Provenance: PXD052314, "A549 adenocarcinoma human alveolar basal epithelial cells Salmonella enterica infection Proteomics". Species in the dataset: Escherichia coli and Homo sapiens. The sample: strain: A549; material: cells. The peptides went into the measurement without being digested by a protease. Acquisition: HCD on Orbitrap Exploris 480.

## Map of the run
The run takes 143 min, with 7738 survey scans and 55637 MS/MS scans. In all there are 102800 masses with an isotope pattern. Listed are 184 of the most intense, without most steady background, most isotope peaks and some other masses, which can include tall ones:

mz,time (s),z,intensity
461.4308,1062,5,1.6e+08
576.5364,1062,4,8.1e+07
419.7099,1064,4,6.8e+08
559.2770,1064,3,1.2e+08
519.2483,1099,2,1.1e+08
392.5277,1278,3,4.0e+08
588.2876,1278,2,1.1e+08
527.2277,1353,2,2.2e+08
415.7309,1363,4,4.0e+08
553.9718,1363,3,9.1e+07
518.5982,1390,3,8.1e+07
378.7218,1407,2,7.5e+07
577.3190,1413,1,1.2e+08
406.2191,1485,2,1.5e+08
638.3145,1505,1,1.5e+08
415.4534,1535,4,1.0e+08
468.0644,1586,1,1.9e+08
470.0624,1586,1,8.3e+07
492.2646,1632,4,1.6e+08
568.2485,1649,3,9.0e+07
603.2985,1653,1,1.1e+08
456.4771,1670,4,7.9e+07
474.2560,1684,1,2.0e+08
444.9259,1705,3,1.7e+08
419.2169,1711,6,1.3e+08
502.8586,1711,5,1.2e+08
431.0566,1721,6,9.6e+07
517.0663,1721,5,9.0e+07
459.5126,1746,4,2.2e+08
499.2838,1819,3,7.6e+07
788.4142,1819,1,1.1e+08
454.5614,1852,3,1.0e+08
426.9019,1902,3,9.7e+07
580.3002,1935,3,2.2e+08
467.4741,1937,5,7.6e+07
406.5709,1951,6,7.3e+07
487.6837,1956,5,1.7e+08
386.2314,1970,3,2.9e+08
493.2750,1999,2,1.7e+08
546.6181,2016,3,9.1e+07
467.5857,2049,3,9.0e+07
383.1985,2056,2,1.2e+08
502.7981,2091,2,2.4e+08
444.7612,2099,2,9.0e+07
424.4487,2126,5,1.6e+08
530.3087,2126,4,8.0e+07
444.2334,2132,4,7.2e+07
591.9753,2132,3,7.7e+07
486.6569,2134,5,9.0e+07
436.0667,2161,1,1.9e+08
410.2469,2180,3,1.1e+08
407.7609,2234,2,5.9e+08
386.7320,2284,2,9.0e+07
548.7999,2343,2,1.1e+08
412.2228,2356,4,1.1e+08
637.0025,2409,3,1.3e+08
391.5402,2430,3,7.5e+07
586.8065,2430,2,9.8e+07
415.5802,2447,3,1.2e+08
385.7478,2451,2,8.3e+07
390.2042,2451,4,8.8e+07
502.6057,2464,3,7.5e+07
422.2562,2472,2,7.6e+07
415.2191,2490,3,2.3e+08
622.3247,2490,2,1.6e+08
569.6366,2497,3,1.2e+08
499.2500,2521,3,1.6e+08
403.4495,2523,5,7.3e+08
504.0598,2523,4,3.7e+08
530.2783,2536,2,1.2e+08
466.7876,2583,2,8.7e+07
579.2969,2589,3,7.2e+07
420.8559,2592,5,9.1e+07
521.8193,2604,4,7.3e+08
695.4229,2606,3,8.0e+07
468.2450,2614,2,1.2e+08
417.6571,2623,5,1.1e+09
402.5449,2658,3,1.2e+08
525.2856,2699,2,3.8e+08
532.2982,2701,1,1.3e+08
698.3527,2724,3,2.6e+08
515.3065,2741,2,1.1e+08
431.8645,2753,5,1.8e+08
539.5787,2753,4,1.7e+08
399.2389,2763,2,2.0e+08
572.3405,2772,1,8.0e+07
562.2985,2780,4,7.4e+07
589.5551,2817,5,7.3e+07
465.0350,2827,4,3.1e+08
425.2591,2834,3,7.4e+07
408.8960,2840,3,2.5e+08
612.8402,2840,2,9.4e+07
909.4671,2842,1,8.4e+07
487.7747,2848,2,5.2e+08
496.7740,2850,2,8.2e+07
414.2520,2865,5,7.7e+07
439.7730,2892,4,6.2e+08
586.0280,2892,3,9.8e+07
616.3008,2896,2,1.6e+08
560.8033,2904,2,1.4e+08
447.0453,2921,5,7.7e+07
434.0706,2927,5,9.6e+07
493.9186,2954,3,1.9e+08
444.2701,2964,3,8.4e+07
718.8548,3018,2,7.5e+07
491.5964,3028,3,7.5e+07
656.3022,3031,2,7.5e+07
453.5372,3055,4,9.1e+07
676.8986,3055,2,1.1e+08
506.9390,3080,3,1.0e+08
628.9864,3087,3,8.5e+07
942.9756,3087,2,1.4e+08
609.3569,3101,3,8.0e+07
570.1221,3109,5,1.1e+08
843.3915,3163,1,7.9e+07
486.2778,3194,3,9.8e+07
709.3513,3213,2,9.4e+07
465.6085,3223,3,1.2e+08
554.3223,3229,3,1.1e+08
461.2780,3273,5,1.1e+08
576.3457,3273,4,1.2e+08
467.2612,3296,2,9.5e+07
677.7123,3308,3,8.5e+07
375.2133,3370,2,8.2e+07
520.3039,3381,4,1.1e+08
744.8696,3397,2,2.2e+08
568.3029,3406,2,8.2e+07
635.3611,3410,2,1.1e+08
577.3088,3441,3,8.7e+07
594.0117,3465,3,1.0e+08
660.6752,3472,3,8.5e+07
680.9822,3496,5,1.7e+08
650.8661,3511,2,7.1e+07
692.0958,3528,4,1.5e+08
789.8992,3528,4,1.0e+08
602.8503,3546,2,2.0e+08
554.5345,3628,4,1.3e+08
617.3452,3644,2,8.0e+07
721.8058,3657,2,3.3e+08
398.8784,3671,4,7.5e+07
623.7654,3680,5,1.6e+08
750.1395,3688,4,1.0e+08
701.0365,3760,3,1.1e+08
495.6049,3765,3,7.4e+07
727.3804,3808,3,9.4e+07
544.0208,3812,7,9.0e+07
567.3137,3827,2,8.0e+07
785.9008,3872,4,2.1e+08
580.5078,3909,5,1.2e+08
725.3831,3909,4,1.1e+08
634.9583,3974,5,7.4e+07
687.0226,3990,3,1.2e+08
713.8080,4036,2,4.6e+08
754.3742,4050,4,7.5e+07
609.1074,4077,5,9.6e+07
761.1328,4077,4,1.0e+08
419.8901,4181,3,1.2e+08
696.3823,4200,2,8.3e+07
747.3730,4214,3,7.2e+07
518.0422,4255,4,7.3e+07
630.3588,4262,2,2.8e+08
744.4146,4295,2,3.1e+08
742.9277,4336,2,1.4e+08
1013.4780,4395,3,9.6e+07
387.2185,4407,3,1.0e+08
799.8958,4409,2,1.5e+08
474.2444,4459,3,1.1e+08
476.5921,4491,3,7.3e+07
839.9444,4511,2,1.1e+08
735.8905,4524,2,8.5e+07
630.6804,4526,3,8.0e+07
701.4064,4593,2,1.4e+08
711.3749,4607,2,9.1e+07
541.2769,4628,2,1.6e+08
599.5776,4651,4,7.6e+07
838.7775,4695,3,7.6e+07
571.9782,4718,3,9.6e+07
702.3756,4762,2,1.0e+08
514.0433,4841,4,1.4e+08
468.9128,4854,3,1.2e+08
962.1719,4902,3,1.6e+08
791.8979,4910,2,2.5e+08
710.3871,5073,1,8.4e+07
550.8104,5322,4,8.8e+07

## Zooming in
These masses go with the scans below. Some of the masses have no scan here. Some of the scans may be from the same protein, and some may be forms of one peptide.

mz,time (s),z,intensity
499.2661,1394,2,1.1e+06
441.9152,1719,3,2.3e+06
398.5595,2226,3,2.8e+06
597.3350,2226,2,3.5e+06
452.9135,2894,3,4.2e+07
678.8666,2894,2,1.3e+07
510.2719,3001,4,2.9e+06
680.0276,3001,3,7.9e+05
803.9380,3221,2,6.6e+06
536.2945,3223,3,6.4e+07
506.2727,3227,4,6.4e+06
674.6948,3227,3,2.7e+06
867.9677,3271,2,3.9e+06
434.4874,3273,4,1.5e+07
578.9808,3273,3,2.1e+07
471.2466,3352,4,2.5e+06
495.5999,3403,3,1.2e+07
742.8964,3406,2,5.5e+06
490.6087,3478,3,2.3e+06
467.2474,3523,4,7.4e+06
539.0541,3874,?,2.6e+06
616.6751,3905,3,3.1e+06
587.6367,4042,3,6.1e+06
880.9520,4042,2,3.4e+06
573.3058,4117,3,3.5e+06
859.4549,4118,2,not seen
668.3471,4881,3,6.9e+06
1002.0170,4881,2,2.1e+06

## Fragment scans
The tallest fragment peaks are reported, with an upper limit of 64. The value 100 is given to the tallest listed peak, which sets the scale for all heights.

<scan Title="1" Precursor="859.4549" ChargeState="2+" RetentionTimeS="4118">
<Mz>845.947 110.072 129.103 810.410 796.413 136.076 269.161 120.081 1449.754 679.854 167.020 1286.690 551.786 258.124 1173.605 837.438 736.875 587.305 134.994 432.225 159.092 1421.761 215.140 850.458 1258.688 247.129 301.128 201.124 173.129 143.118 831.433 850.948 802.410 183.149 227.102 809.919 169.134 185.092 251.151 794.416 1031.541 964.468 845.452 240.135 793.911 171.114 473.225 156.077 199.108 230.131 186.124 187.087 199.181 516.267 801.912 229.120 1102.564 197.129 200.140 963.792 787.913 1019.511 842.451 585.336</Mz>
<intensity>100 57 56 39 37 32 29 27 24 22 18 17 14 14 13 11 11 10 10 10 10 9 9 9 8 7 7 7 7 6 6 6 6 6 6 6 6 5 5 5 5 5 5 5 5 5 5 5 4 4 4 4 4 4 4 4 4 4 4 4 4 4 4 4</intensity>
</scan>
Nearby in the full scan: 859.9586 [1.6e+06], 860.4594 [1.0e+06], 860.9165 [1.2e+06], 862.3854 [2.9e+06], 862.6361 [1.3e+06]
Interpretation: (pyro)-QHLIAREAEAAIYHL (0.99)
From: Pyruvate kinase PKM (PKM, P14618)
Fragment matches:
269.161 → y2
432.225 → y3
516.267 → b9^2+
1102.564 → b10
551.786 → b10^2+
1173.605 → b11
587.305 → b11^2+
1286.690 → b12
1449.754 → b13
793.911 → b14^2+
251.151 → y2-H2O
1258.688 → a12
1421.761 → a13
850.458 → precursor-H2O^2+
850.948 → precursor-NH3^2+
110.072 → immonium H
136.076 → immonium Y
794.416 → b14^2+ iso1

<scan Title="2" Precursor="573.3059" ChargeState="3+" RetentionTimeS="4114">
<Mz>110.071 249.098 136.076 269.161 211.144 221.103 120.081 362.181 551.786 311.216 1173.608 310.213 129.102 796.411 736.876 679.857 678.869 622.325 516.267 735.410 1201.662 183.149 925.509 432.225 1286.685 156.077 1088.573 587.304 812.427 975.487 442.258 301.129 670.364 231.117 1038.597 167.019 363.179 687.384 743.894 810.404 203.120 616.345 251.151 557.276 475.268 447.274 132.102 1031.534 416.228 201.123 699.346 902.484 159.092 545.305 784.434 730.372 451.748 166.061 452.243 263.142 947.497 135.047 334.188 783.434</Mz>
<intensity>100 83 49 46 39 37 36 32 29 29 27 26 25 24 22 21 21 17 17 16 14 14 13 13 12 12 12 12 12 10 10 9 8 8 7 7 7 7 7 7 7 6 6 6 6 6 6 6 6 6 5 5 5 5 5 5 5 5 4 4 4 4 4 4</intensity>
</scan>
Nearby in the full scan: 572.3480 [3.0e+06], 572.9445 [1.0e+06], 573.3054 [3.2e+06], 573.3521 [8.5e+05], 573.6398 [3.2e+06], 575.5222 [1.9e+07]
The same neutral mass as scan 1, in a different charge state and at about the same time. Recurring here: scan 1's b9^2+, b10^2+, b11, b11^2+, b12, y2 and y3.
Interpretation: (pyro)-QHLIAREAEAAIYHL (0.99)
From: Pyruvate kinase PKM (PKM, P14618)
Fragment matches:
132.102 → y1
269.161 → y2
432.225 → y3
545.305 → y4
616.345 → y5
687.384 → y6
622.325 → y11^2+
678.869 → y12^2+
735.410 → y13^2+
249.098 → b2
362.181 → b3
475.268 → b4
416.228 → b7^2+
902.484 → b8
451.748 → b8^2+
1031.534 → b9
516.267 → b9^2+
551.786 → b10^2+
1173.608 → b11
587.304 → b11^2+
1286.685 → b12
251.151 → y2-H2O
221.103 → a2
334.188 → a3
447.274 → a4
301.129 → internal-YH
110.071 → immonium H
136.076 → immonium Y

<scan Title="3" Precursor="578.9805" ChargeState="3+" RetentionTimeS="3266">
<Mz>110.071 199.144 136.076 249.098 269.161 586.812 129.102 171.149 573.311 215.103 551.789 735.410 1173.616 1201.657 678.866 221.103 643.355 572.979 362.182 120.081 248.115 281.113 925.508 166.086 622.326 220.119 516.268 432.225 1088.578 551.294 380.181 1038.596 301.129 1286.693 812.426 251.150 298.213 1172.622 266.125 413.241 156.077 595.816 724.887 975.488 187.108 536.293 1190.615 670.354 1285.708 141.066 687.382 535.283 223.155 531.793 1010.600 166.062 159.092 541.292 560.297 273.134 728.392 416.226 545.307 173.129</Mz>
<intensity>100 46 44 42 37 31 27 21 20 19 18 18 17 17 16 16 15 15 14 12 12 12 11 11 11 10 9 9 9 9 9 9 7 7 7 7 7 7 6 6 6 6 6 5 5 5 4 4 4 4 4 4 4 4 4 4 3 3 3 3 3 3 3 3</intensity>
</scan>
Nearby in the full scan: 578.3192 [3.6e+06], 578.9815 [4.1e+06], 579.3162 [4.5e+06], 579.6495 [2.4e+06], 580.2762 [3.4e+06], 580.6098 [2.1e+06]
Relative to scan 2, this peptide measures about 17.02 Da heavier. Shared peaks include scan 2's y2, y3, y4, y6, y11^2+, y12^2+ and y13^2+. Shifted by that mass, divided by the ion's charge: that scan's b2 to 266.125, b10^2+ to 560.297, b11 to 1190.615, b11^2+ to 595.816.
Interpretation: QHLIAREAEAAIYHL (0.99)
From: Pyruvate kinase PKM (PKM, P14618)
Fragment matches:
269.161 → y2
432.225 → y3
545.307 → y4
687.382 → y6
1172.622 → y10
586.812 → y10^2+
622.326 → y11^2+
678.866 → y12^2+
735.410 → y13^2+
536.293 → y14^3+
266.125 → b2
560.297 → b10^2+
1190.615 → b11
595.816 → b11^2+
251.150 → y2-H2O
670.354 → y12-NH3^2+
248.115 → b2-H2O
249.098 → b2-NH3
362.182 → b3-NH3
416.226 → b7-NH3^2+
516.268 → b9-NH3^2+
551.294 → b10-H2O^2+
551.789 → b10-NH3^2+
1173.616 → b11-NH3
1285.708 → b12-H2O
1286.693 → b12-NH3
643.355 → b12-H2O^2+
724.887 → b13-H2O^2+
572.979 → precursor-H2O^3+
573.311 → precursor-NH3^3+
273.134 → internal-YH-CO
298.213 → internal-LIA
301.129 → internal-YH
110.071 → immonium H
136.076 → immonium Y

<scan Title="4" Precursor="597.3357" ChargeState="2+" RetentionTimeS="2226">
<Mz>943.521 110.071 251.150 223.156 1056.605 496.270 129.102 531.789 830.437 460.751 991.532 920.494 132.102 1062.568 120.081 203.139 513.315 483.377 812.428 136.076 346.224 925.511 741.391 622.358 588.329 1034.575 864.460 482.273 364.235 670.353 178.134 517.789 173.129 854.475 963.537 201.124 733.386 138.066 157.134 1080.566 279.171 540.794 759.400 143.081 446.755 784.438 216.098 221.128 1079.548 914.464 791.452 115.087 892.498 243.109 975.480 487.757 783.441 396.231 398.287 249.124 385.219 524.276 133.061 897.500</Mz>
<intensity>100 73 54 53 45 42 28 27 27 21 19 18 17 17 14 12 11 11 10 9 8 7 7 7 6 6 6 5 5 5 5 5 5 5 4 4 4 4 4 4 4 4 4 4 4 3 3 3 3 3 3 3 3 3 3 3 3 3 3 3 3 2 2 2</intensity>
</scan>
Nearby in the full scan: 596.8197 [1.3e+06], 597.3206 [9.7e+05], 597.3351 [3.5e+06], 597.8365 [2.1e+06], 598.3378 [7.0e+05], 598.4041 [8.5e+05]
Interpretation: HLIAREAEAAI (0.99)
From: Pyruvate kinase PKM (PKM, P14618)
Fragment matches:
132.102 → y1
203.139 → y2
759.400 → y7
830.437 → y8
943.521 → y9
1056.605 → y10
251.150 → b2
364.235 → b3
791.452 → b7
396.231 → b7^2+
920.494 → b8
460.751 → b8^2+
991.532 → b9
496.270 → b9^2+
1062.568 → b10
531.789 → b10^2+
741.391 → y7-H2O
812.428 → y8-H2O
925.511 → y9-H2O
346.224 → b3-H2O
487.757 → b9-NH3^2+
223.156 → a2
892.498 → a8
963.537 → a9
1034.575 → a10
588.329 → precursor-H2O^2+
115.087 → internal-AA-CO
143.081 → internal-AA
110.071 → immonium H

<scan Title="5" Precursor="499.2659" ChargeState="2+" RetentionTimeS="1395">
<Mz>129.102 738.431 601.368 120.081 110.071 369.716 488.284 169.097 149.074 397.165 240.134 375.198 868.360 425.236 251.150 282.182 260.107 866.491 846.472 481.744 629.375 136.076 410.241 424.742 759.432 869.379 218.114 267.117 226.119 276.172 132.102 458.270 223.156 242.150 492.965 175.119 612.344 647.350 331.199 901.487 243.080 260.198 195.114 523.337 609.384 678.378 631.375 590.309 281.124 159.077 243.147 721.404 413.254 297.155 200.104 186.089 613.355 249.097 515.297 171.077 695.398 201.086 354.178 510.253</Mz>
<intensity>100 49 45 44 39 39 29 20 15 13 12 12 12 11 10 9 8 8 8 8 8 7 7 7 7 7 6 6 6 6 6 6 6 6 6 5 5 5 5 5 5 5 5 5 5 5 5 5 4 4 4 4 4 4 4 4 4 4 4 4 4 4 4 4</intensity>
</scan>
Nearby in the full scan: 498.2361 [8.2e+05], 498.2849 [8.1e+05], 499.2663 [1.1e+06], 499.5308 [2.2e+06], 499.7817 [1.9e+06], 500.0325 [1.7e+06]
Interpretation: MQHLIARE (0.99)
From: Pyruvate kinase PKM (PKM, P14618)
Fragment matches:
375.198 → y3
488.284 → y4
601.368 → y5
738.431 → y6
369.716 → y6^2+
866.491 → y7
260.107 → b2
397.165 → b3
510.253 → b4
721.404 → y6-NH3
424.742 → y7-H2O^2+
425.236 → y7-NH3^2+
243.080 → b2-NH3
110.071 → immonium H

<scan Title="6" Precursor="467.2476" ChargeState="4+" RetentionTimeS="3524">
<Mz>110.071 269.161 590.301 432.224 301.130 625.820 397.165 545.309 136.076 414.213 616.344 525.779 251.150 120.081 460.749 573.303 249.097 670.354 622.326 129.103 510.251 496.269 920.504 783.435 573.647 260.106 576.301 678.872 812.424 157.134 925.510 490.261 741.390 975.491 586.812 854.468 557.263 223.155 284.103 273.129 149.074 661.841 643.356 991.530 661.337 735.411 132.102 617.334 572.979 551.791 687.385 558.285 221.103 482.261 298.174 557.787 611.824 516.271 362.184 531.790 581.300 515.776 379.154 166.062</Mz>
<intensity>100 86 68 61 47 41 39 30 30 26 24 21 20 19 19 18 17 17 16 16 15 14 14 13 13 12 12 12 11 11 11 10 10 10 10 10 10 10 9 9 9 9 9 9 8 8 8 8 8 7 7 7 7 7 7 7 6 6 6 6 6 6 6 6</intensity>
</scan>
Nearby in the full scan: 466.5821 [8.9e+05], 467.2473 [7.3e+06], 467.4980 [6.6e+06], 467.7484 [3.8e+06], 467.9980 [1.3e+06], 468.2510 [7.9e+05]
Relative to scan 3, this peptide measures about 131.04 Da heavier. Shared peaks include that scan's y2, y3, y4, y6, y10^2+, y11^2+, y12^2+ and y13^2+. Shifted by that mass, divided by the ion's charge: scan 3's b2 to 397.165 (b3 here), b10^2+ to 625.820 (b11^2+ here), b11^2+ to 661.337 (b12^2+ here).
Interpretation: MQHLIAREAEAAIYHL (0.99)
From: Pyruvate kinase PKM (PKM, P14618)
Fragment matches:
132.102 → y1
269.161 → y2
432.224 → y3
545.309 → y4
616.344 → y5
687.385 → y6
586.812 → y10^2+
622.326 → y11^2+
678.872 → y12^2+
735.411 → y13^2+
260.106 → b2
397.165 → b3
510.251 → b4
490.261 → b8^2+
525.779 → b9^2+
590.301 → b10^2+
625.820 → b11^2+
661.337 → b12^2+
251.150 → y2-H2O
414.213 → y3-H2O
670.354 → y12-NH3^2+
379.154 → b3-H2O
581.300 → b10-H2O^2+
301.130 → internal-YH
110.071 → immonium H
136.076 → immonium Y
661.841 → b12^2+ iso1

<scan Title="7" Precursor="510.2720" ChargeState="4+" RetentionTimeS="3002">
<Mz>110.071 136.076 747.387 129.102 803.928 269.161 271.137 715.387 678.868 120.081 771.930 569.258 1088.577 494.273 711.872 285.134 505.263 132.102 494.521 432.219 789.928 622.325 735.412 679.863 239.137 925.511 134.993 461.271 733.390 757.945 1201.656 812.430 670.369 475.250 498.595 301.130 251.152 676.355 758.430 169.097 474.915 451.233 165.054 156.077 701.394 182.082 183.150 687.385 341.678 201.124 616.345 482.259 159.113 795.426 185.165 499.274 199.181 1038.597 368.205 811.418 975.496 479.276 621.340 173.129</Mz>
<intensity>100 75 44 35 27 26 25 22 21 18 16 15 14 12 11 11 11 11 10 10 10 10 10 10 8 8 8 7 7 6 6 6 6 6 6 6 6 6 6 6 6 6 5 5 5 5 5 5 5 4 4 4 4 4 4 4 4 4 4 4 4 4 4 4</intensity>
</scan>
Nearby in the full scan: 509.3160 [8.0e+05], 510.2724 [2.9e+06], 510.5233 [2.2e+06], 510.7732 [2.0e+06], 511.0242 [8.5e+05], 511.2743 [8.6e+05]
Relative to scan 6, the neutral mass is about 172.10 Da heavier. Recurring here: that scan's y1, y2, y3, y5, y6, y11^2+, y12^2+ and y13^2+. Shifted by that mass, divided by the ion's charge: scan 6's b3 to 569.258 (b4 here), b10^2+ to 676.355 (b11^2+ here), b11^2+ to 711.872 (b12^2+ here), b12^2+ to 747.387 (b13^2+ here).
Interpretation: RM(ox)QHLIAREAEAAIYHL (0.98)
From: Pyruvate kinase PKM (PKM, P14618)
Fragment matches:
132.102 → y1
269.161 → y2
432.219 → y3
616.345 → y5
687.385 → y6
622.325 → y11^2+
678.868 → y12^2+
735.412 → y13^2+
569.258 → b4
285.134 → b4^2+
341.678 → b5^2+
795.426 → b6
676.355 → b11^2+
451.233 → b11^3+
711.872 → b12^2+
474.915 → b12^3+
747.387 → b13^2+
498.595 → b13^3+
803.928 → b14^2+
251.152 → y2-H2O
368.205 → b3-CH4SO
505.263 → b4-CH4SO
494.273 → precursor-CH4SO^4+
301.130 → internal-YH
110.071 → immonium H
136.076 → immonium Y
475.250 → b12^3+ iso1
494.521 → precursor-CH4SO^4+ iso1

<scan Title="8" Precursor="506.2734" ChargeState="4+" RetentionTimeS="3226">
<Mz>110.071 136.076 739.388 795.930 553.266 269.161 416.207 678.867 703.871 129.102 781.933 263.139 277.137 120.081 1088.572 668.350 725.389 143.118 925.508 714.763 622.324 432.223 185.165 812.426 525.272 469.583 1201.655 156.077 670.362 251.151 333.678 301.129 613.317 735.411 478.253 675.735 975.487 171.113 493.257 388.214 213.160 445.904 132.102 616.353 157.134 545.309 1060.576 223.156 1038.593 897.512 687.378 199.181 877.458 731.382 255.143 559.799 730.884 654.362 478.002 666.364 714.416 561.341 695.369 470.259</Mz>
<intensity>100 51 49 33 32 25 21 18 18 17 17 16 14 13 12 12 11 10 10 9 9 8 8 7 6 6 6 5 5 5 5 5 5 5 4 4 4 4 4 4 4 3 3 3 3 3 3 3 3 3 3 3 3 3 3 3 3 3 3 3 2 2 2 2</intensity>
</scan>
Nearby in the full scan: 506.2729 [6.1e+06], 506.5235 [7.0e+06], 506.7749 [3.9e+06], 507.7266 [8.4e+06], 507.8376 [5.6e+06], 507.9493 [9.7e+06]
Compared with scan 7, this peptide measures about 15.99 Da lighter. Shared peaks include scan 7's y1, y2, y3, y6, y11^2+, y12^2+ and y13^2+. Moved by the same mass, divided by the ion's charge: scan 7's b4 to 553.266, b4^2+ to 277.137, b5^2+ to 333.678, b11^2+ to 668.350, b11^3+ to 445.904.
Interpretation: RMQHLIAREAEAAIYHL (0.99)
From: Pyruvate kinase PKM (PKM, P14618)
Fragment matches:
132.102 → y1
269.161 → y2
432.223 → y3
545.309 → y4
687.378 → y6
622.324 → y11^2+
678.867 → y12^2+
735.411 → y13^2+
416.207 → b3
553.266 → b4
277.137 → b4^2+
333.678 → b5^2+
668.350 → b11^2+
445.904 → b11^3+
703.871 → b12^2+
469.583 → b12^3+
739.388 → b13^2+
493.257 → b13^3+
795.930 → b14^2+
877.458 → b15^2+
251.151 → y2-H2O
613.317 → y11-H2O^2+
670.362 → y12-NH3^2+
559.799 → b9-NH3^2+
388.214 → a3
525.272 → a4
301.129 → internal-YH
110.071 → immonium H
136.076 → immonium Y

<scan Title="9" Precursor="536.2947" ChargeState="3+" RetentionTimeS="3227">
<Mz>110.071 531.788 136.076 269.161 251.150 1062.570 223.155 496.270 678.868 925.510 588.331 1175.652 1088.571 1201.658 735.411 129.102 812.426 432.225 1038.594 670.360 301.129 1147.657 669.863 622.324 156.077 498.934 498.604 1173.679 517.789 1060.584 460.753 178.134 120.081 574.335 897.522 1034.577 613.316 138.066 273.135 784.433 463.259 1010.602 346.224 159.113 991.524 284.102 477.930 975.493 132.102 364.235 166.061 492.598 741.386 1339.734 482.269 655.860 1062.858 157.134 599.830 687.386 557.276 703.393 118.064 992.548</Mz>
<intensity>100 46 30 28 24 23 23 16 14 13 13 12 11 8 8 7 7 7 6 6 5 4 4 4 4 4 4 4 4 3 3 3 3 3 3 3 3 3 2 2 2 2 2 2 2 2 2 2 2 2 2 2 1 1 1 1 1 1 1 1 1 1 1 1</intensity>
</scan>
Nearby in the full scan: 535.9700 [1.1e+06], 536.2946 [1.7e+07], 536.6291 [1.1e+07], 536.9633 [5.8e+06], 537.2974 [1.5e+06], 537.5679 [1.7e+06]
Compared with scan 3, the neutral mass is about 128.06 Da lighter. The peaks in common include that scan's y2, y3, y6, y11^2+, y12^2+ and y13^2+. Shifted by that mass, divided by the ion's charge: scan 3's b10^2+ to 496.270 (b9^2+ here), b11 to 1062.570 (b10 here), b11^2+ to 531.788 (b10^2+ here).
Interpretation: HLIAREAEAAIYHL (0.99)
From: Pyruvate kinase PKM (PKM, P14618)
Fragment matches:
132.102 → y1
269.161 → y2
432.225 → y3
687.386 → y6
622.324 → y11^2+
678.868 → y12^2+
735.411 → y13^2+
251.150 → b2
364.235 → b3
460.753 → b8^2+
991.524 → b9
496.270 → b9^2+
1062.570 → b10
531.788 → b10^2+
1175.652 → b11
588.331 → b11^2+
669.863 → b12^2+
613.316 → y11-H2O^2+
670.360 → y12-NH3^2+
346.224 → b3-H2O
703.393 → b6-NH3
223.155 → a2
1034.577 → a10
1147.657 → a11
273.135 → internal-YH-CO
301.129 → internal-YH
110.071 → immonium H
136.076 → immonium Y

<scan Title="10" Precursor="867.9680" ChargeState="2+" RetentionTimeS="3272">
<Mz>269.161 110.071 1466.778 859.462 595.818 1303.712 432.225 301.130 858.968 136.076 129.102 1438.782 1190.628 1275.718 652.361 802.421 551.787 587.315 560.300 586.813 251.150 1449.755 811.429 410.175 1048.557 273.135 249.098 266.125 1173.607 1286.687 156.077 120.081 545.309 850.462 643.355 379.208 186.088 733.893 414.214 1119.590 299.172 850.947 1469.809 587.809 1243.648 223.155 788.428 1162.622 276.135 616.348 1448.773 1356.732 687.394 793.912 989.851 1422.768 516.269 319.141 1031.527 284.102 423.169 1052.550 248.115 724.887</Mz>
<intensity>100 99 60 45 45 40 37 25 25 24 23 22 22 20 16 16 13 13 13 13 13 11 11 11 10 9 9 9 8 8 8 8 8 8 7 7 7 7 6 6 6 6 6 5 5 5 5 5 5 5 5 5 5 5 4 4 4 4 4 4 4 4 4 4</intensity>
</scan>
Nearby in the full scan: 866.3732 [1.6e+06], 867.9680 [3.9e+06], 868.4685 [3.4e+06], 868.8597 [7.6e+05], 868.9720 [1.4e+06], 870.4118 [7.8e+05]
The same neutral mass as scan 3, in a different charge state and at about the same time. The peaks in common include scan 3's b2, b10^2+, b11, b11^2+, y2, y3, y4 and y10^2+.
Interpretation: QHLIAREAEAAIYHL (0.99)
From: Pyruvate kinase PKM (PKM, P14618)
Fragment matches:
269.161 → y2
432.225 → y3
545.309 → y4
616.348 → y5
586.813 → y10^2+
1243.648 → y11
1356.732 → y12
1469.809 → y13
266.125 → b2
379.208 → b3
1048.557 → b9
1119.590 → b10
560.300 → b10^2+
1190.628 → b11
595.818 → b11^2+
1303.712 → b12
652.361 → b12^2+
1466.778 → b13
733.893 → b13^2+
802.421 → b14^2+
251.150 → y2-H2O
414.214 → y3-H2O
248.115 → b2-H2O
249.098 → b2-NH3
1031.527 → b9-NH3
516.269 → b9-NH3^2+
551.787 → b10-NH3^2+
1173.607 → b11-NH3
1286.687 → b12-NH3
643.355 → b12-H2O^2+
1448.773 → b13-H2O
1449.755 → b13-NH3
724.887 → b13-H2O^2+
793.912 → b14-NH3^2+
1275.718 → a12
1438.782 → a13
858.968 → precursor-H2O^2+
859.462 → precursor-NH3^2+
273.135 → internal-YH-CO
301.130 → internal-YH
110.071 → immonium H
136.076 → immonium Y
587.315 → y10^2+ iso1

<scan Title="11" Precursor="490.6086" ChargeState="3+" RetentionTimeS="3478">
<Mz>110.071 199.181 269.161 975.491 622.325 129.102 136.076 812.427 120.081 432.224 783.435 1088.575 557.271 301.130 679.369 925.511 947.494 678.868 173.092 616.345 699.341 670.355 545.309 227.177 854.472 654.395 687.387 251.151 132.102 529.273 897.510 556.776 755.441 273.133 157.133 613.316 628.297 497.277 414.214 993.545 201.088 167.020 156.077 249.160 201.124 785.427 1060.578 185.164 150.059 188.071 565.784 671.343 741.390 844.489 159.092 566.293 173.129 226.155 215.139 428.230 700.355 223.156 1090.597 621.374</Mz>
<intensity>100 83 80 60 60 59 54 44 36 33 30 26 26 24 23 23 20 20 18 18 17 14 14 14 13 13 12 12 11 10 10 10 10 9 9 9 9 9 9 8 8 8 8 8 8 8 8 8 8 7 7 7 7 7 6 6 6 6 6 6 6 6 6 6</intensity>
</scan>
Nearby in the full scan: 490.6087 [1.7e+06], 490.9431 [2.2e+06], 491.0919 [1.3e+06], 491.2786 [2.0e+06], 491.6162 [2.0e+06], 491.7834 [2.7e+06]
Relative to scan 9, this peptide measures about 137.06 Da lighter. Recurring here: scan 9's y1, y2, y3, y6, y11^2+ and y12^2+. Shifted by that mass: that scan's b3 to 227.177 (b2 here), b9 to 854.472 (b8 here), b10 to 925.511 (b9 here).
Interpretation: LIAREAEAAIYHL (0.99)
From: Pyruvate kinase PKM (PKM, P14618)
Fragment matches:
132.102 → y1
269.161 → y2
432.224 → y3
545.309 → y4
616.345 → y5
687.387 → y6
622.325 → y11^2+
678.868 → y12^2+
227.177 → b2
654.395 → b6
783.435 → b7
854.472 → b8
925.511 → b9
251.151 → y2-H2O
414.214 → y3-H2O
613.316 → y11-H2O^2+
670.355 → y12-NH3^2+
199.181 → a2
755.441 → a7
897.510 → a9
173.092 → internal-EA-CO
201.088 → internal-EA
273.133 → internal-YH-CO
301.130 → internal-YH
110.071 → immonium H
136.076 → immonium Y
679.369 → y12^2+ iso1

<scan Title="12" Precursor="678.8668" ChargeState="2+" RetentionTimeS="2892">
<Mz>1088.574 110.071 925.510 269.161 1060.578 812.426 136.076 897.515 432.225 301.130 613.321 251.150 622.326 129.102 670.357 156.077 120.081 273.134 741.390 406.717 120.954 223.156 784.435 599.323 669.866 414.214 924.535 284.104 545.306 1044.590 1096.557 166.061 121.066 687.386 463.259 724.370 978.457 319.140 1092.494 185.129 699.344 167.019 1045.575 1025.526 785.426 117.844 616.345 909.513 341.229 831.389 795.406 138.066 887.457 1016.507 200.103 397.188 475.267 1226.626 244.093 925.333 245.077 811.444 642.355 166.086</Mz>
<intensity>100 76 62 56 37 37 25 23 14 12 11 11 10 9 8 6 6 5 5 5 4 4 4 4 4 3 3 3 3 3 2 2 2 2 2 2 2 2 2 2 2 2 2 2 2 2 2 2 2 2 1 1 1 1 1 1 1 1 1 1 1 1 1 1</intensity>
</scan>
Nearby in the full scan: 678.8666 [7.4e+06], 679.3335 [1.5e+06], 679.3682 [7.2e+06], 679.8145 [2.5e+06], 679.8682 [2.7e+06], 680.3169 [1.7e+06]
Against scan 11, the neutral mass is about 113.08 Da lighter. Shared peaks include that scan's y2, y3, y4, y5, y6 and y11^2+. Shifted by that mass: scan 11's b7 to 670.357 (b6 here), b8 to 741.390 (b7 here), b9 to 812.426 (b8 here).
Interpretation: IAREAEAAIYHL (0.99)
From: Pyruvate kinase PKM (PKM, P14618)
Fragment matches:
269.161 → y2
432.225 → y3
545.306 → y4
616.345 → y5
687.386 → y6
887.457 → y8
1016.507 → y9
622.326 → y11^2+
185.129 → b2
341.229 → b3
670.357 → b6
741.390 → b7
812.426 → b8
406.717 → b8^2+
925.510 → b9
463.259 → b9^2+
1088.574 → b10
613.321 → b11^2+
251.150 → y2-H2O
414.214 → y3-H2O
1226.626 → y11-NH3
795.406 → b8-NH3
642.355 → a6
784.435 → a8
897.515 → a9
1060.578 → a10
669.866 → precursor-H2O^2+
273.134 → internal-YH-CO
301.130 → internal-YH
110.071 → immonium H
136.076 → immonium Y

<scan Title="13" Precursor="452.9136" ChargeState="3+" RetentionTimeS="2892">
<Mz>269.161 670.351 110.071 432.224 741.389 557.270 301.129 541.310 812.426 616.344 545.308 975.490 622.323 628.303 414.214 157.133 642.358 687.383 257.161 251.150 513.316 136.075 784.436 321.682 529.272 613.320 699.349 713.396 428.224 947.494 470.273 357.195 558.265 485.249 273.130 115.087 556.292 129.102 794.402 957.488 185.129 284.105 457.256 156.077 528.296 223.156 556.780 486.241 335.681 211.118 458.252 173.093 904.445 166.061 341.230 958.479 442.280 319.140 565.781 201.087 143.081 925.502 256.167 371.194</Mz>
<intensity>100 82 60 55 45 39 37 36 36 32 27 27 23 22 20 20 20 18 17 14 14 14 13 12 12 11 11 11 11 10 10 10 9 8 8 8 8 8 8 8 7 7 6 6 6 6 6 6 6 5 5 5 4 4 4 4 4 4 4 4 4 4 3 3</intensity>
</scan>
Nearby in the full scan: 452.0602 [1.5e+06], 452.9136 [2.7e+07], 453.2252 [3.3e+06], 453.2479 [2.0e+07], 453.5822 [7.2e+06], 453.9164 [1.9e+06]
Same neutral mass as scan 12, at another charge and at about the same time. Shared peaks include scan 12's b9, b11^2+, y2, y3, y4, y5, y6 and y11^2+.
Interpretation: IAREAEAAIYHL (0.99)
From: Pyruvate kinase PKM (PKM, P14618)
Fragment matches:
269.161 → y2
432.224 → y3
545.308 → y4
616.344 → y5
687.383 → y6
622.323 → y11^2+
185.129 → b2
341.230 → b3
470.273 → b4
541.310 → b5
670.351 → b6
335.681 → b6^2+
741.389 → b7
371.194 → b7^2+
812.426 → b8
925.502 → b9
613.320 → b11^2+
251.150 → y2-H2O
414.214 → y3-H2O
157.133 → a2
442.280 → a4
513.316 → a5
642.358 → a6
713.396 → a7
784.436 → a8
115.087 → internal-AA-CO
143.081 → internal-AA
173.093 → internal-EA-CO
201.087 → internal-EA
256.167 → internal-AAI
301.129 → internal-YH
428.224 → internal-AREA
485.249 → internal-AIYH
110.071 → immonium H
136.075 → immonium Y

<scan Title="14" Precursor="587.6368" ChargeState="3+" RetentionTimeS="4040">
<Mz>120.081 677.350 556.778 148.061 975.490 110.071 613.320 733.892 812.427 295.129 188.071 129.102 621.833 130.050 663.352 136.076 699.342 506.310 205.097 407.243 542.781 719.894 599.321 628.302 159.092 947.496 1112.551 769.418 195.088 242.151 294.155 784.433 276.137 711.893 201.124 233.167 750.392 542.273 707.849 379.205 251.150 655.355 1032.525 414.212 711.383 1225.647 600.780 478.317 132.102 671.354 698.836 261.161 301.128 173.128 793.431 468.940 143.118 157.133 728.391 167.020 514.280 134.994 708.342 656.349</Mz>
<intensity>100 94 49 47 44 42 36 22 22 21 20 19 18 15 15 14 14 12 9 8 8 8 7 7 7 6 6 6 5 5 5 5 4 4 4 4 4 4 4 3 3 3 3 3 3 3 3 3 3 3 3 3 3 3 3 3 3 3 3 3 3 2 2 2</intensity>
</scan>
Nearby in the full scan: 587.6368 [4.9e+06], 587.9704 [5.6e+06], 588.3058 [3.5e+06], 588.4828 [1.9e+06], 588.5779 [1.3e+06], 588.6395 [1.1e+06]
Interpretation: AREAEAAIYHLQLFE (0.99)
From: Pyruvate kinase PKM (PKM, P14618)
Fragment matches:
148.061 → y1
295.129 → y2
628.302 → b6
699.342 → b7
812.427 → b8
975.490 → b9
1112.551 → b10
556.778 → b10^2+
613.320 → b11^2+
677.350 → b12^2+
733.892 → b13^2+
130.050 → y1-H2O
784.433 → a8
947.496 → a9
233.167 → internal-LF-CO
242.151 → internal-LQ
251.150 → internal-HL
261.161 → internal-LF
301.128 → internal-YH
414.212 → internal-IYH
542.273 → internal-YHLQ
110.071 → immonium H
120.081 → immonium F
136.076 → immonium Y

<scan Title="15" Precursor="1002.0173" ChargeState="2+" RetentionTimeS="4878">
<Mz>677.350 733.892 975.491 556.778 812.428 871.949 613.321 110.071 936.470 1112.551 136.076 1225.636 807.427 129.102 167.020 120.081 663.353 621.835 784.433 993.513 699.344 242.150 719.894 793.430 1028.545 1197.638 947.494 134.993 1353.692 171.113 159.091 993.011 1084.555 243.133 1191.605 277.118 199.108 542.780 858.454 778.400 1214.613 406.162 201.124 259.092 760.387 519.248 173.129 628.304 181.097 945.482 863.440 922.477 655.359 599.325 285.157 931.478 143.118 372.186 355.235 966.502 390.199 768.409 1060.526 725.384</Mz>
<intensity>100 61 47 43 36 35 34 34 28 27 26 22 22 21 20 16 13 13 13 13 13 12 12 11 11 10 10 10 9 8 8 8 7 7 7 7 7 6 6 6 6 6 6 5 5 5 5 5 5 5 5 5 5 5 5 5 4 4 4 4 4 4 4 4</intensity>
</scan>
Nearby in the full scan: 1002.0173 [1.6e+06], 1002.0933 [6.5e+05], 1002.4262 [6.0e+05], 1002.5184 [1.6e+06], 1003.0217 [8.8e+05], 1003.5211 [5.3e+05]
Against scan 14, the neutral mass is about 242.13 Da heavier. Shared peaks include that scan's b7, b8, b9, b10, b10^2+, b11^2+, b12^2+ and b13^2+.
Interpretation: AREAEAAIYHLQLFEEL (0.99)
From: Pyruvate kinase PKM (PKM, P14618)
Fragment matches:
778.400 → y6
1028.545 → y8
1191.605 → y9
966.502 → y16^2+
628.304 → b6
699.344 → b7
812.428 → b8
975.491 → b9
1112.551 → b10
556.778 → b10^2+
1225.636 → b11
613.321 → b11^2+
1353.692 → b12
677.350 → b12^2+
733.892 → b13^2+
807.427 → b14^2+
871.949 → b15^2+
936.470 → b16^2+
243.133 → y2-H2O
519.248 → y4-H2O
760.387 → y6-H2O
725.384 → b13-NH3^2+
863.440 → b15-NH3^2+
784.433 → a8
947.494 → a9
1084.555 → a10
1197.638 → a11
993.011 → precursor-H2O^2+
993.513 → precursor-NH3^2+
242.150 → internal-LQ
259.092 → internal-EE
277.118 → internal-FE
355.235 → internal-LQL
406.162 → internal-FEE
110.071 → immonium H
120.081 → immonium F
136.076 → immonium Y

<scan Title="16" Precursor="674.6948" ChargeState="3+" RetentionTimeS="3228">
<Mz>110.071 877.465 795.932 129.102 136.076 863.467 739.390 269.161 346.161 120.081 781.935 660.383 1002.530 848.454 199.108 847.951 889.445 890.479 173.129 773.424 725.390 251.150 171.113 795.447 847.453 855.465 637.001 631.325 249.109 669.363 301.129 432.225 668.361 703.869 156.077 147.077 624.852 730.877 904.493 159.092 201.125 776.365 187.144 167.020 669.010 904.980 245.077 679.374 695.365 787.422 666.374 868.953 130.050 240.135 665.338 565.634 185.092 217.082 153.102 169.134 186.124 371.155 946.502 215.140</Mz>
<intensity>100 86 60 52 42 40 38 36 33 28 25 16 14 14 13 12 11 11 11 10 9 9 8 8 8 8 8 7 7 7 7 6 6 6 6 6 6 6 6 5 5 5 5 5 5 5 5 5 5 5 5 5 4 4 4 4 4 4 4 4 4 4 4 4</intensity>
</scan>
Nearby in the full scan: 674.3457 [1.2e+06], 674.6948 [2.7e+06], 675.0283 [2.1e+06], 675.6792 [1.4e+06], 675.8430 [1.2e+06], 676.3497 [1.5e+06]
The same neutral mass as scan 8, at another charge and at about the same time. The peaks in common include that scan's b12^2+, b13^2+, b14^2+, b15^2+, y2 and y3.
Interpretation: RMQHLIAREAEAAIYHL (0.90)
From: Pyruvate kinase PKM (PKM, P14618)
Fragment matches:
269.161 → y2
432.225 → y3
703.869 → b12^2+
739.390 → b13^2+
795.932 → b14^2+
877.465 → b15^2+
251.150 → y2-H2O
695.365 → b12-NH3^2+
730.877 → b13-NH3^2+
787.422 → b14-NH3^2+
868.953 → b15-NH3^2+
301.129 → internal-YH
110.071 → immonium H
136.076 → immonium Y

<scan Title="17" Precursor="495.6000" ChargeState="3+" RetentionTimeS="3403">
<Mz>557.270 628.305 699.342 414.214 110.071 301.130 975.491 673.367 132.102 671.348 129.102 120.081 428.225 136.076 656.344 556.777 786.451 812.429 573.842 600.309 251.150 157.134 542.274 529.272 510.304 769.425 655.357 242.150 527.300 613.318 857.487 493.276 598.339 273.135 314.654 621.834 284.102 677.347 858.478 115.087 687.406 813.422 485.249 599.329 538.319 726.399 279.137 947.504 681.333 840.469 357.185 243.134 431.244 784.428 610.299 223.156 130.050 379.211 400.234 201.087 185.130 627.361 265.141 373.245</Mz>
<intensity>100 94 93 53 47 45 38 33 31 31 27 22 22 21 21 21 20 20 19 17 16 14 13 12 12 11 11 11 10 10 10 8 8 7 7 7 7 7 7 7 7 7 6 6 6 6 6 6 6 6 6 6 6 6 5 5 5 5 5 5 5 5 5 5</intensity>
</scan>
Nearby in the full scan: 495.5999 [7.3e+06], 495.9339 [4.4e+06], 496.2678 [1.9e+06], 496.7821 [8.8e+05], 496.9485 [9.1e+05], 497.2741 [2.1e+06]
Relative to scan 14, the neutral mass is about 276.11 Da lighter. Recurring here: scan 14's b6, b7, b8, b9, b10^2+, b11^2+ and b12^2+.
Interpretation: AREAEAAIYHLQL (0.99)
From: Pyruvate kinase PKM (PKM, P14618)
Fragment matches:
132.102 → y1
373.245 → y3
510.304 → y4
673.367 → y5
786.451 → y6
857.487 → y7
357.185 → b3
428.225 → b4
557.270 → b5
279.137 → b5^2+
628.305 → b6
314.654 → b6^2+
699.342 → b7
812.429 → b8
975.491 → b9
556.777 → b10^2+
613.318 → b11^2+
677.347 → b12^2+
242.150 → y2-H2O
243.134 → y2-NH3
493.276 → y4-NH3
656.344 → y5-NH3
769.425 → y6-NH3
840.469 → y7-NH3
610.299 → b6-H2O
681.333 → b7-H2O
529.272 → a5
600.309 → a6
671.348 → a7
784.428 → a8
157.134 → internal-AI-CO
185.130 → internal-AI
201.087 → internal-EA
223.156 → internal-HL-CO
251.150 → internal-HL
273.135 → internal-YH-CO
301.130 → internal-YH
379.211 → internal-HLQ
414.214 → internal-IYH
485.249 → internal-AIYH
527.300 → internal-IYHL
542.274 → internal-YHLQ
110.071 → immonium H
136.076 → immonium Y

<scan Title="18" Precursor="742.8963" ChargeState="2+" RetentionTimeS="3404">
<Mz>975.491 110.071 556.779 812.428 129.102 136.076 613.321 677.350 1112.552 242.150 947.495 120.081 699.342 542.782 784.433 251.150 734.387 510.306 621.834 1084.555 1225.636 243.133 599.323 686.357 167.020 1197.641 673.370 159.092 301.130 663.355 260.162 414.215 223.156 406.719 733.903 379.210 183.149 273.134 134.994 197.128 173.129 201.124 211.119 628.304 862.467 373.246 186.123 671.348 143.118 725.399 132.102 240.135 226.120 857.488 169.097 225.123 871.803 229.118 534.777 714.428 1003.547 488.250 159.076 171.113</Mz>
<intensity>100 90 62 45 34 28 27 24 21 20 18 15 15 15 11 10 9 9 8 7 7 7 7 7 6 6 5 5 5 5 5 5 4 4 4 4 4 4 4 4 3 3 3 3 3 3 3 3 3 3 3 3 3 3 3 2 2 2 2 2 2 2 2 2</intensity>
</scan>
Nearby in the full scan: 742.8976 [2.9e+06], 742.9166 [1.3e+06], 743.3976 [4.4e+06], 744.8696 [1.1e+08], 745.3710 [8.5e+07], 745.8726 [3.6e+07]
The same neutral mass as scan 17, in a different charge state and at about the same time. Recurring here: scan 17's b10^2+, b11^2+, b12^2+, y1, y3, y4, y5 and y7.
Interpretation: AREAEAAIYHLQL (0.99)
From: Pyruvate kinase PKM (PKM, P14618)
Fragment matches:
132.102 → y1
260.162 → y2
373.246 → y3
510.306 → y4
673.370 → y5
857.488 → y7
628.304 → b6
699.342 → b7
812.428 → b8
406.719 → b8^2+
975.491 → b9
488.250 → b9^2+
1112.552 → b10
556.779 → b10^2+
1225.636 → b11
613.321 → b11^2+
677.350 → b12^2+
242.150 → y2-H2O
243.133 → y2-NH3
211.119 → b2-NH3
671.348 → a7
784.433 → a8
947.495 → a9
1084.555 → a10
1197.641 → a11
733.903 → precursor-H2O^2+
734.387 → precursor-NH3^2+
223.156 → internal-HL-CO
251.150 → internal-HL
273.134 → internal-YH-CO
301.130 → internal-YH
379.210 → internal-HLQ
414.215 → internal-IYH
110.071 → immonium H
136.076 → immonium Y

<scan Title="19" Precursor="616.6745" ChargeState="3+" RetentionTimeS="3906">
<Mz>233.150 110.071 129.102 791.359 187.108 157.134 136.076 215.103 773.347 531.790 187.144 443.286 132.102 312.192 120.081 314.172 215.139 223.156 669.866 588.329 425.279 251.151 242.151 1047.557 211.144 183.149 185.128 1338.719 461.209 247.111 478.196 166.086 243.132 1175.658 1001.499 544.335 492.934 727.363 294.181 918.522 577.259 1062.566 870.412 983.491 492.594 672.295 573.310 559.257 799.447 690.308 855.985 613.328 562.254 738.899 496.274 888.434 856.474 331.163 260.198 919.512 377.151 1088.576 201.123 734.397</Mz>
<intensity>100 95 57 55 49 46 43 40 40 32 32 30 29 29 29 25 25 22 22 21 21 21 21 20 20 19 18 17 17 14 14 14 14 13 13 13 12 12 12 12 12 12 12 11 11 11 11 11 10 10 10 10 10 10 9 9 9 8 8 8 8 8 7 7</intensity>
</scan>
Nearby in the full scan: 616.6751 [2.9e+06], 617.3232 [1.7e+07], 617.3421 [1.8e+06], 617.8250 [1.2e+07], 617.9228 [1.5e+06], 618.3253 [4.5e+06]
Against scan 9, the neutral mass is about 241.14 Da heavier. Recurring here: that scan's b2, b9^2+, b10, b10^2+, b11, b11^2+, b12^2+ and y1. Shifted by that mass, divided by the ion's charge: scan 9's y12^2+ to 799.447 (y14^2+ here), y13^2+ to 855.985 (y15^2+ here).
Interpretation: HLIAREAEAAIYHLQL (0.90)
From: Pyruvate kinase PKM (PKM, P14618)
Fragment matches:
132.102 → y1
799.447 → y14^2+
855.985 → y15^2+
251.151 → b2
496.274 → b9^2+
1062.566 → b10
531.790 → b10^2+
1175.658 → b11
588.329 → b11^2+
1338.719 → b12
669.866 → b12^2+
242.151 → y2-H2O
243.132 → y2-NH3
223.156 → a2
110.071 → immonium H
136.076 → immonium Y

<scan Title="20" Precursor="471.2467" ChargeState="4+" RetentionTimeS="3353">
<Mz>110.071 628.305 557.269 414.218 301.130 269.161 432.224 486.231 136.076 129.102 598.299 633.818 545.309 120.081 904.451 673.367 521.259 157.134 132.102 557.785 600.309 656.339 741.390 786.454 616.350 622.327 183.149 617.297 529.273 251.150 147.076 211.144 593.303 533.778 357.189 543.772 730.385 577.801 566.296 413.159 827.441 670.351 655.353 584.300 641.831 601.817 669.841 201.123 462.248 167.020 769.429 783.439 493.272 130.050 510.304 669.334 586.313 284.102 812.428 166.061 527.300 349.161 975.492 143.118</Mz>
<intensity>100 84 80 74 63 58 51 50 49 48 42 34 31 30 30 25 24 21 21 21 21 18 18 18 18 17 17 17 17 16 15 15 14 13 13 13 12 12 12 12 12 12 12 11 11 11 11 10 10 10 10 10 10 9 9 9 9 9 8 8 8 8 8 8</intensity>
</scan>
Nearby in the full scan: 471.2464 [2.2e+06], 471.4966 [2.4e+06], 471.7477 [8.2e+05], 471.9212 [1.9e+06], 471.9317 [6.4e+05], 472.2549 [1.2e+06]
Against scan 6, this peptide measures about 16.00 Da heavier. Shared peaks include scan 6's y1, y2, y3, y4, y5 and y11^2+. Moved by the same mass, divided by the ion's charge: that scan's b3 to 413.159, b9^2+ to 533.778, b10^2+ to 598.299, b11^2+ to 633.818, b12^2+ to 669.334.
Interpretation: M(ox)QHLIAREAEAAIYHL (0.99)
From: Pyruvate kinase PKM (PKM, P14618)
Fragment matches:
132.102 → y1
269.161 → y2
432.224 → y3
545.309 → y4
616.350 → y5
622.327 → y11^2+
413.159 → b3
533.778 → b9^2+
598.299 → b10^2+
633.818 → b11^2+
669.334 → b12^2+
584.300 → b15^3+
251.150 → y2-H2O
414.218 → y3-H2O
527.300 → y4-H2O
577.801 → y10-H2O^2+
670.351 → y12-NH3^2+
349.161 → b3-CH4SO
462.248 → b4-CH4SO
357.189 → internal-ARE
486.231 → internal-REAE
110.071 → immonium H
136.076 → immonium Y
669.841 → b12^2+ iso1

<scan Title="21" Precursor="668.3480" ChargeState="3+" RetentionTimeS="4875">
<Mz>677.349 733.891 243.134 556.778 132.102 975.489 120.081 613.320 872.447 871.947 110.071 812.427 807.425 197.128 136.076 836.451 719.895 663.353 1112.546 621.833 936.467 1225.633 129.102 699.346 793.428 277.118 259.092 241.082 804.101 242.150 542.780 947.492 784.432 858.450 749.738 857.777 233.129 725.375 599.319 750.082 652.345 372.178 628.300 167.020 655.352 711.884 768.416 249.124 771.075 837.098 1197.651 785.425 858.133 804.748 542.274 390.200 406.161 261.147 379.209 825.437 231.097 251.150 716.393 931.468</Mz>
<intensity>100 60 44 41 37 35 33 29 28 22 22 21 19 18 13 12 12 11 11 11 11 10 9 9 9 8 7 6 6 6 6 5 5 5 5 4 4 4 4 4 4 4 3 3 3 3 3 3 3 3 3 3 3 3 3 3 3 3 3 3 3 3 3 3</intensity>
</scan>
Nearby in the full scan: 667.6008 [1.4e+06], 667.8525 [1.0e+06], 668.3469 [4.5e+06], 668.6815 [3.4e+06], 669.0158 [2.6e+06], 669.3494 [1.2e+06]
The same neutral mass as scan 15, at another charge and at about the same time. Recurring here: scan 15's b10^2+, b11, b11^2+, b12^2+, b13^2+, b14^2+, b15^2+ and b16^2+.
Interpretation: AREAEAAIYHLQLFEEL (0.99)
From: Pyruvate kinase PKM (PKM, P14618)
Fragment matches:
132.102 → y1
261.147 → y2
628.300 → b6
699.346 → b7
812.427 → b8
975.489 → b9
1112.546 → b10
556.778 → b10^2+
1225.633 → b11
613.320 → b11^2+
677.349 → b12^2+
733.891 → b13^2+
807.425 → b14^2+
871.947 → b15^2+
936.467 → b16^2+
243.134 → y2-H2O
372.178 → y3-H2O
725.375 → b13-NH3^2+
784.432 → a8
947.492 → a9
231.097 → internal-EE-CO
241.082 → internal-EE-H2O
242.150 → internal-LQ
249.124 → internal-FE-CO
251.150 → internal-HL
259.092 → internal-EE
277.118 → internal-FE
379.209 → internal-HLQ
390.200 → internal-LFE
406.161 → internal-FEE
542.274 → internal-YHLQ
110.071 → immonium H
120.081 → immonium F
136.076 → immonium Y
872.447 → b15^2+ iso1

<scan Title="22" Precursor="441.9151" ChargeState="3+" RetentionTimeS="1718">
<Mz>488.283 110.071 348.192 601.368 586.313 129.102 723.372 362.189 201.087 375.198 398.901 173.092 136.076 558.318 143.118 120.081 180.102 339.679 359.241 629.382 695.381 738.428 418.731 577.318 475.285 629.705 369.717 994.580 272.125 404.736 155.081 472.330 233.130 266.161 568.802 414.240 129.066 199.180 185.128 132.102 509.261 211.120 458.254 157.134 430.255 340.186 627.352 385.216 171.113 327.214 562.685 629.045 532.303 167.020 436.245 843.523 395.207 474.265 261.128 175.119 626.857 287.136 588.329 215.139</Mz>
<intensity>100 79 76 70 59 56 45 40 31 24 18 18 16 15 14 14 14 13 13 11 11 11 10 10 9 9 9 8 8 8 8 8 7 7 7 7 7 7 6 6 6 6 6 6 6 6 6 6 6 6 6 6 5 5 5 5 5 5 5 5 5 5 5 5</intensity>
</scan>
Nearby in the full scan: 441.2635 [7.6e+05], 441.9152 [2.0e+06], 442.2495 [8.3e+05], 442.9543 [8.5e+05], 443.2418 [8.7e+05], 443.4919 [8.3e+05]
Compared with scan 5, this peptide measures about 326.21 Da heavier. The peaks in common include that scan's y3, y4, y5, y6 and y6^2+. Moved by the same mass: that scan's b2 to 586.313 (b5 here), b3 to 723.372 (b6 here).
Interpretation: AVRMQHLIARE (0.99)
From: Pyruvate kinase PKM (PKM, P14618)
Fragment matches:
375.198 → y3
488.283 → y4
601.368 → y5
738.428 → y6
369.717 → y6^2+
577.318 → y9^2+
385.216 → y9^3+
626.857 → y10^2+
171.113 → b2
327.214 → b3
458.254 → b4
586.313 → b5
723.372 → b6
362.189 → b6^2+
418.731 → b7^2+
287.136 → y2-NH3
568.802 → y9-NH3^2+
143.118 → a2
558.318 → a5
695.381 → a6
436.245 → precursor-NH3^3+
157.134 → internal-IA-CO
185.128 → internal-IA
110.071 → immonium H

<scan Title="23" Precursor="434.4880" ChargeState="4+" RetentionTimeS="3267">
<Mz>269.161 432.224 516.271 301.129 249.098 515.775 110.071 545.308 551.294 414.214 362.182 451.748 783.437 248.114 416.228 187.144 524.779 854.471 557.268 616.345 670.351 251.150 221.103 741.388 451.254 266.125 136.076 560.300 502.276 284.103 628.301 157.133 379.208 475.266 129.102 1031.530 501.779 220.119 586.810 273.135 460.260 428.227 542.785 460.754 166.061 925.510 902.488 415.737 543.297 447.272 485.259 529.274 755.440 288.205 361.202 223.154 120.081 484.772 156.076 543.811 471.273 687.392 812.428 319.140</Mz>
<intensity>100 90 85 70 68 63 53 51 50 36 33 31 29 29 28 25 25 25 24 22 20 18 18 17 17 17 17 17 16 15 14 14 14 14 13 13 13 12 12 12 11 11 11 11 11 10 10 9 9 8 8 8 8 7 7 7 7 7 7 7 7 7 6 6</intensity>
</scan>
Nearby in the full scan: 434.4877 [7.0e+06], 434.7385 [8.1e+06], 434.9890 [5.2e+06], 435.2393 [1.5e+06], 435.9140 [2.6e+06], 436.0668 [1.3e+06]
Same neutral mass as scan 10, at another charge and at about the same time. Shared peaks include that scan's b2, b3, b10^2+, y2, y3, y4, y5 and y10^2+.
Interpretation: QHLIAREAEAAIYHL (0.99)
From: Pyruvate kinase PKM (PKM, P14618)
Fragment matches:
269.161 → y2
432.224 → y3
545.308 → y4
616.345 → y5
586.810 → y10^2+
266.125 → b2
379.208 → b3
460.260 → b8^2+
524.779 → b9^2+
560.300 → b10^2+
251.150 → y2-H2O
414.214 → y3-H2O
670.351 → y12-NH3^2+
248.114 → b2-H2O
249.098 → b2-NH3
361.202 → b3-H2O
362.182 → b3-NH3
475.266 → b4-NH3
415.737 → b7-H2O^2+
416.228 → b7-NH3^2+
902.488 → b8-NH3
451.254 → b8-H2O^2+
451.748 → b8-NH3^2+
1031.530 → b9-NH3
515.775 → b9-H2O^2+
516.271 → b9-NH3^2+
551.294 → b10-H2O^2+
273.135 → internal-YH-CO
301.129 → internal-YH
428.227 → internal-AREA
110.071 → immonium H
136.076 → immonium Y

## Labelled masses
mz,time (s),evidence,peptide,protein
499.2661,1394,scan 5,MQHLIARE,PKM
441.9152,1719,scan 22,AVRMQHLIARE,PKM
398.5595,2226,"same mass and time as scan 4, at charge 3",HLIAREAEAAI,PKM
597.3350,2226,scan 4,HLIAREAEAAI,PKM
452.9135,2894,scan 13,IAREAEAAIYHL,PKM
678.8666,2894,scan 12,IAREAEAAIYHL,PKM
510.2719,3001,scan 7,RM(ox)QHLIAREAEAAIYHL,PKM
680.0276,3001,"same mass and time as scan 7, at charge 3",RM(ox)QHLIAREAEAAIYHL,PKM
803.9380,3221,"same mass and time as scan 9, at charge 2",HLIAREAEAAIYHL,PKM
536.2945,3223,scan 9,HLIAREAEAAIYHL,PKM
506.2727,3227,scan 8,RMQHLIAREAEAAIYHL,PKM
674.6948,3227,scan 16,RMQHLIAREAEAAIYHL,PKM
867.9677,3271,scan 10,QHLIAREAEAAIYHL,PKM
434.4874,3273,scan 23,QHLIAREAEAAIYHL,PKM
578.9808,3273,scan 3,QHLIAREAEAAIYHL,PKM
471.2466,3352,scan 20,M(ox)QHLIAREAEAAIYHL,PKM
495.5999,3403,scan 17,AREAEAAIYHLQL,PKM
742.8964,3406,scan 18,AREAEAAIYHLQL,PKM
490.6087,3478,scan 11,LIAREAEAAIYHL,PKM
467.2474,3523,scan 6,MQHLIAREAEAAIYHL,PKM
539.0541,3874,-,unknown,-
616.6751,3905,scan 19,HLIAREAEAAIYHLQL,PKM
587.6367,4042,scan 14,AREAEAAIYHLQLFE,PKM
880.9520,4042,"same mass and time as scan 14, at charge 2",AREAEAAIYHLQLFE,PKM
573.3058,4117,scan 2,(pyro)-QHLIAREAEAAIYHL,PKM
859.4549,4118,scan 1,(pyro)-QHLIAREAEAAIYHL,PKM
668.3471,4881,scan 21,AREAEAAIYHLQLFEEL,PKM
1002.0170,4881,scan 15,AREAEAAIYHLQLFEEL,PKM

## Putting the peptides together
- Scans 1, 2, 3, 4, 5, 6, 7, 8, 9, 10, 11, 12, 13, 14, 15, 16, 17, 18, 19, 20, 21, 22 and 23: 13 peptides of Pyruvate kinase PKM (PKM, P14618). These scans cover residues 374-398 of its 531 residues.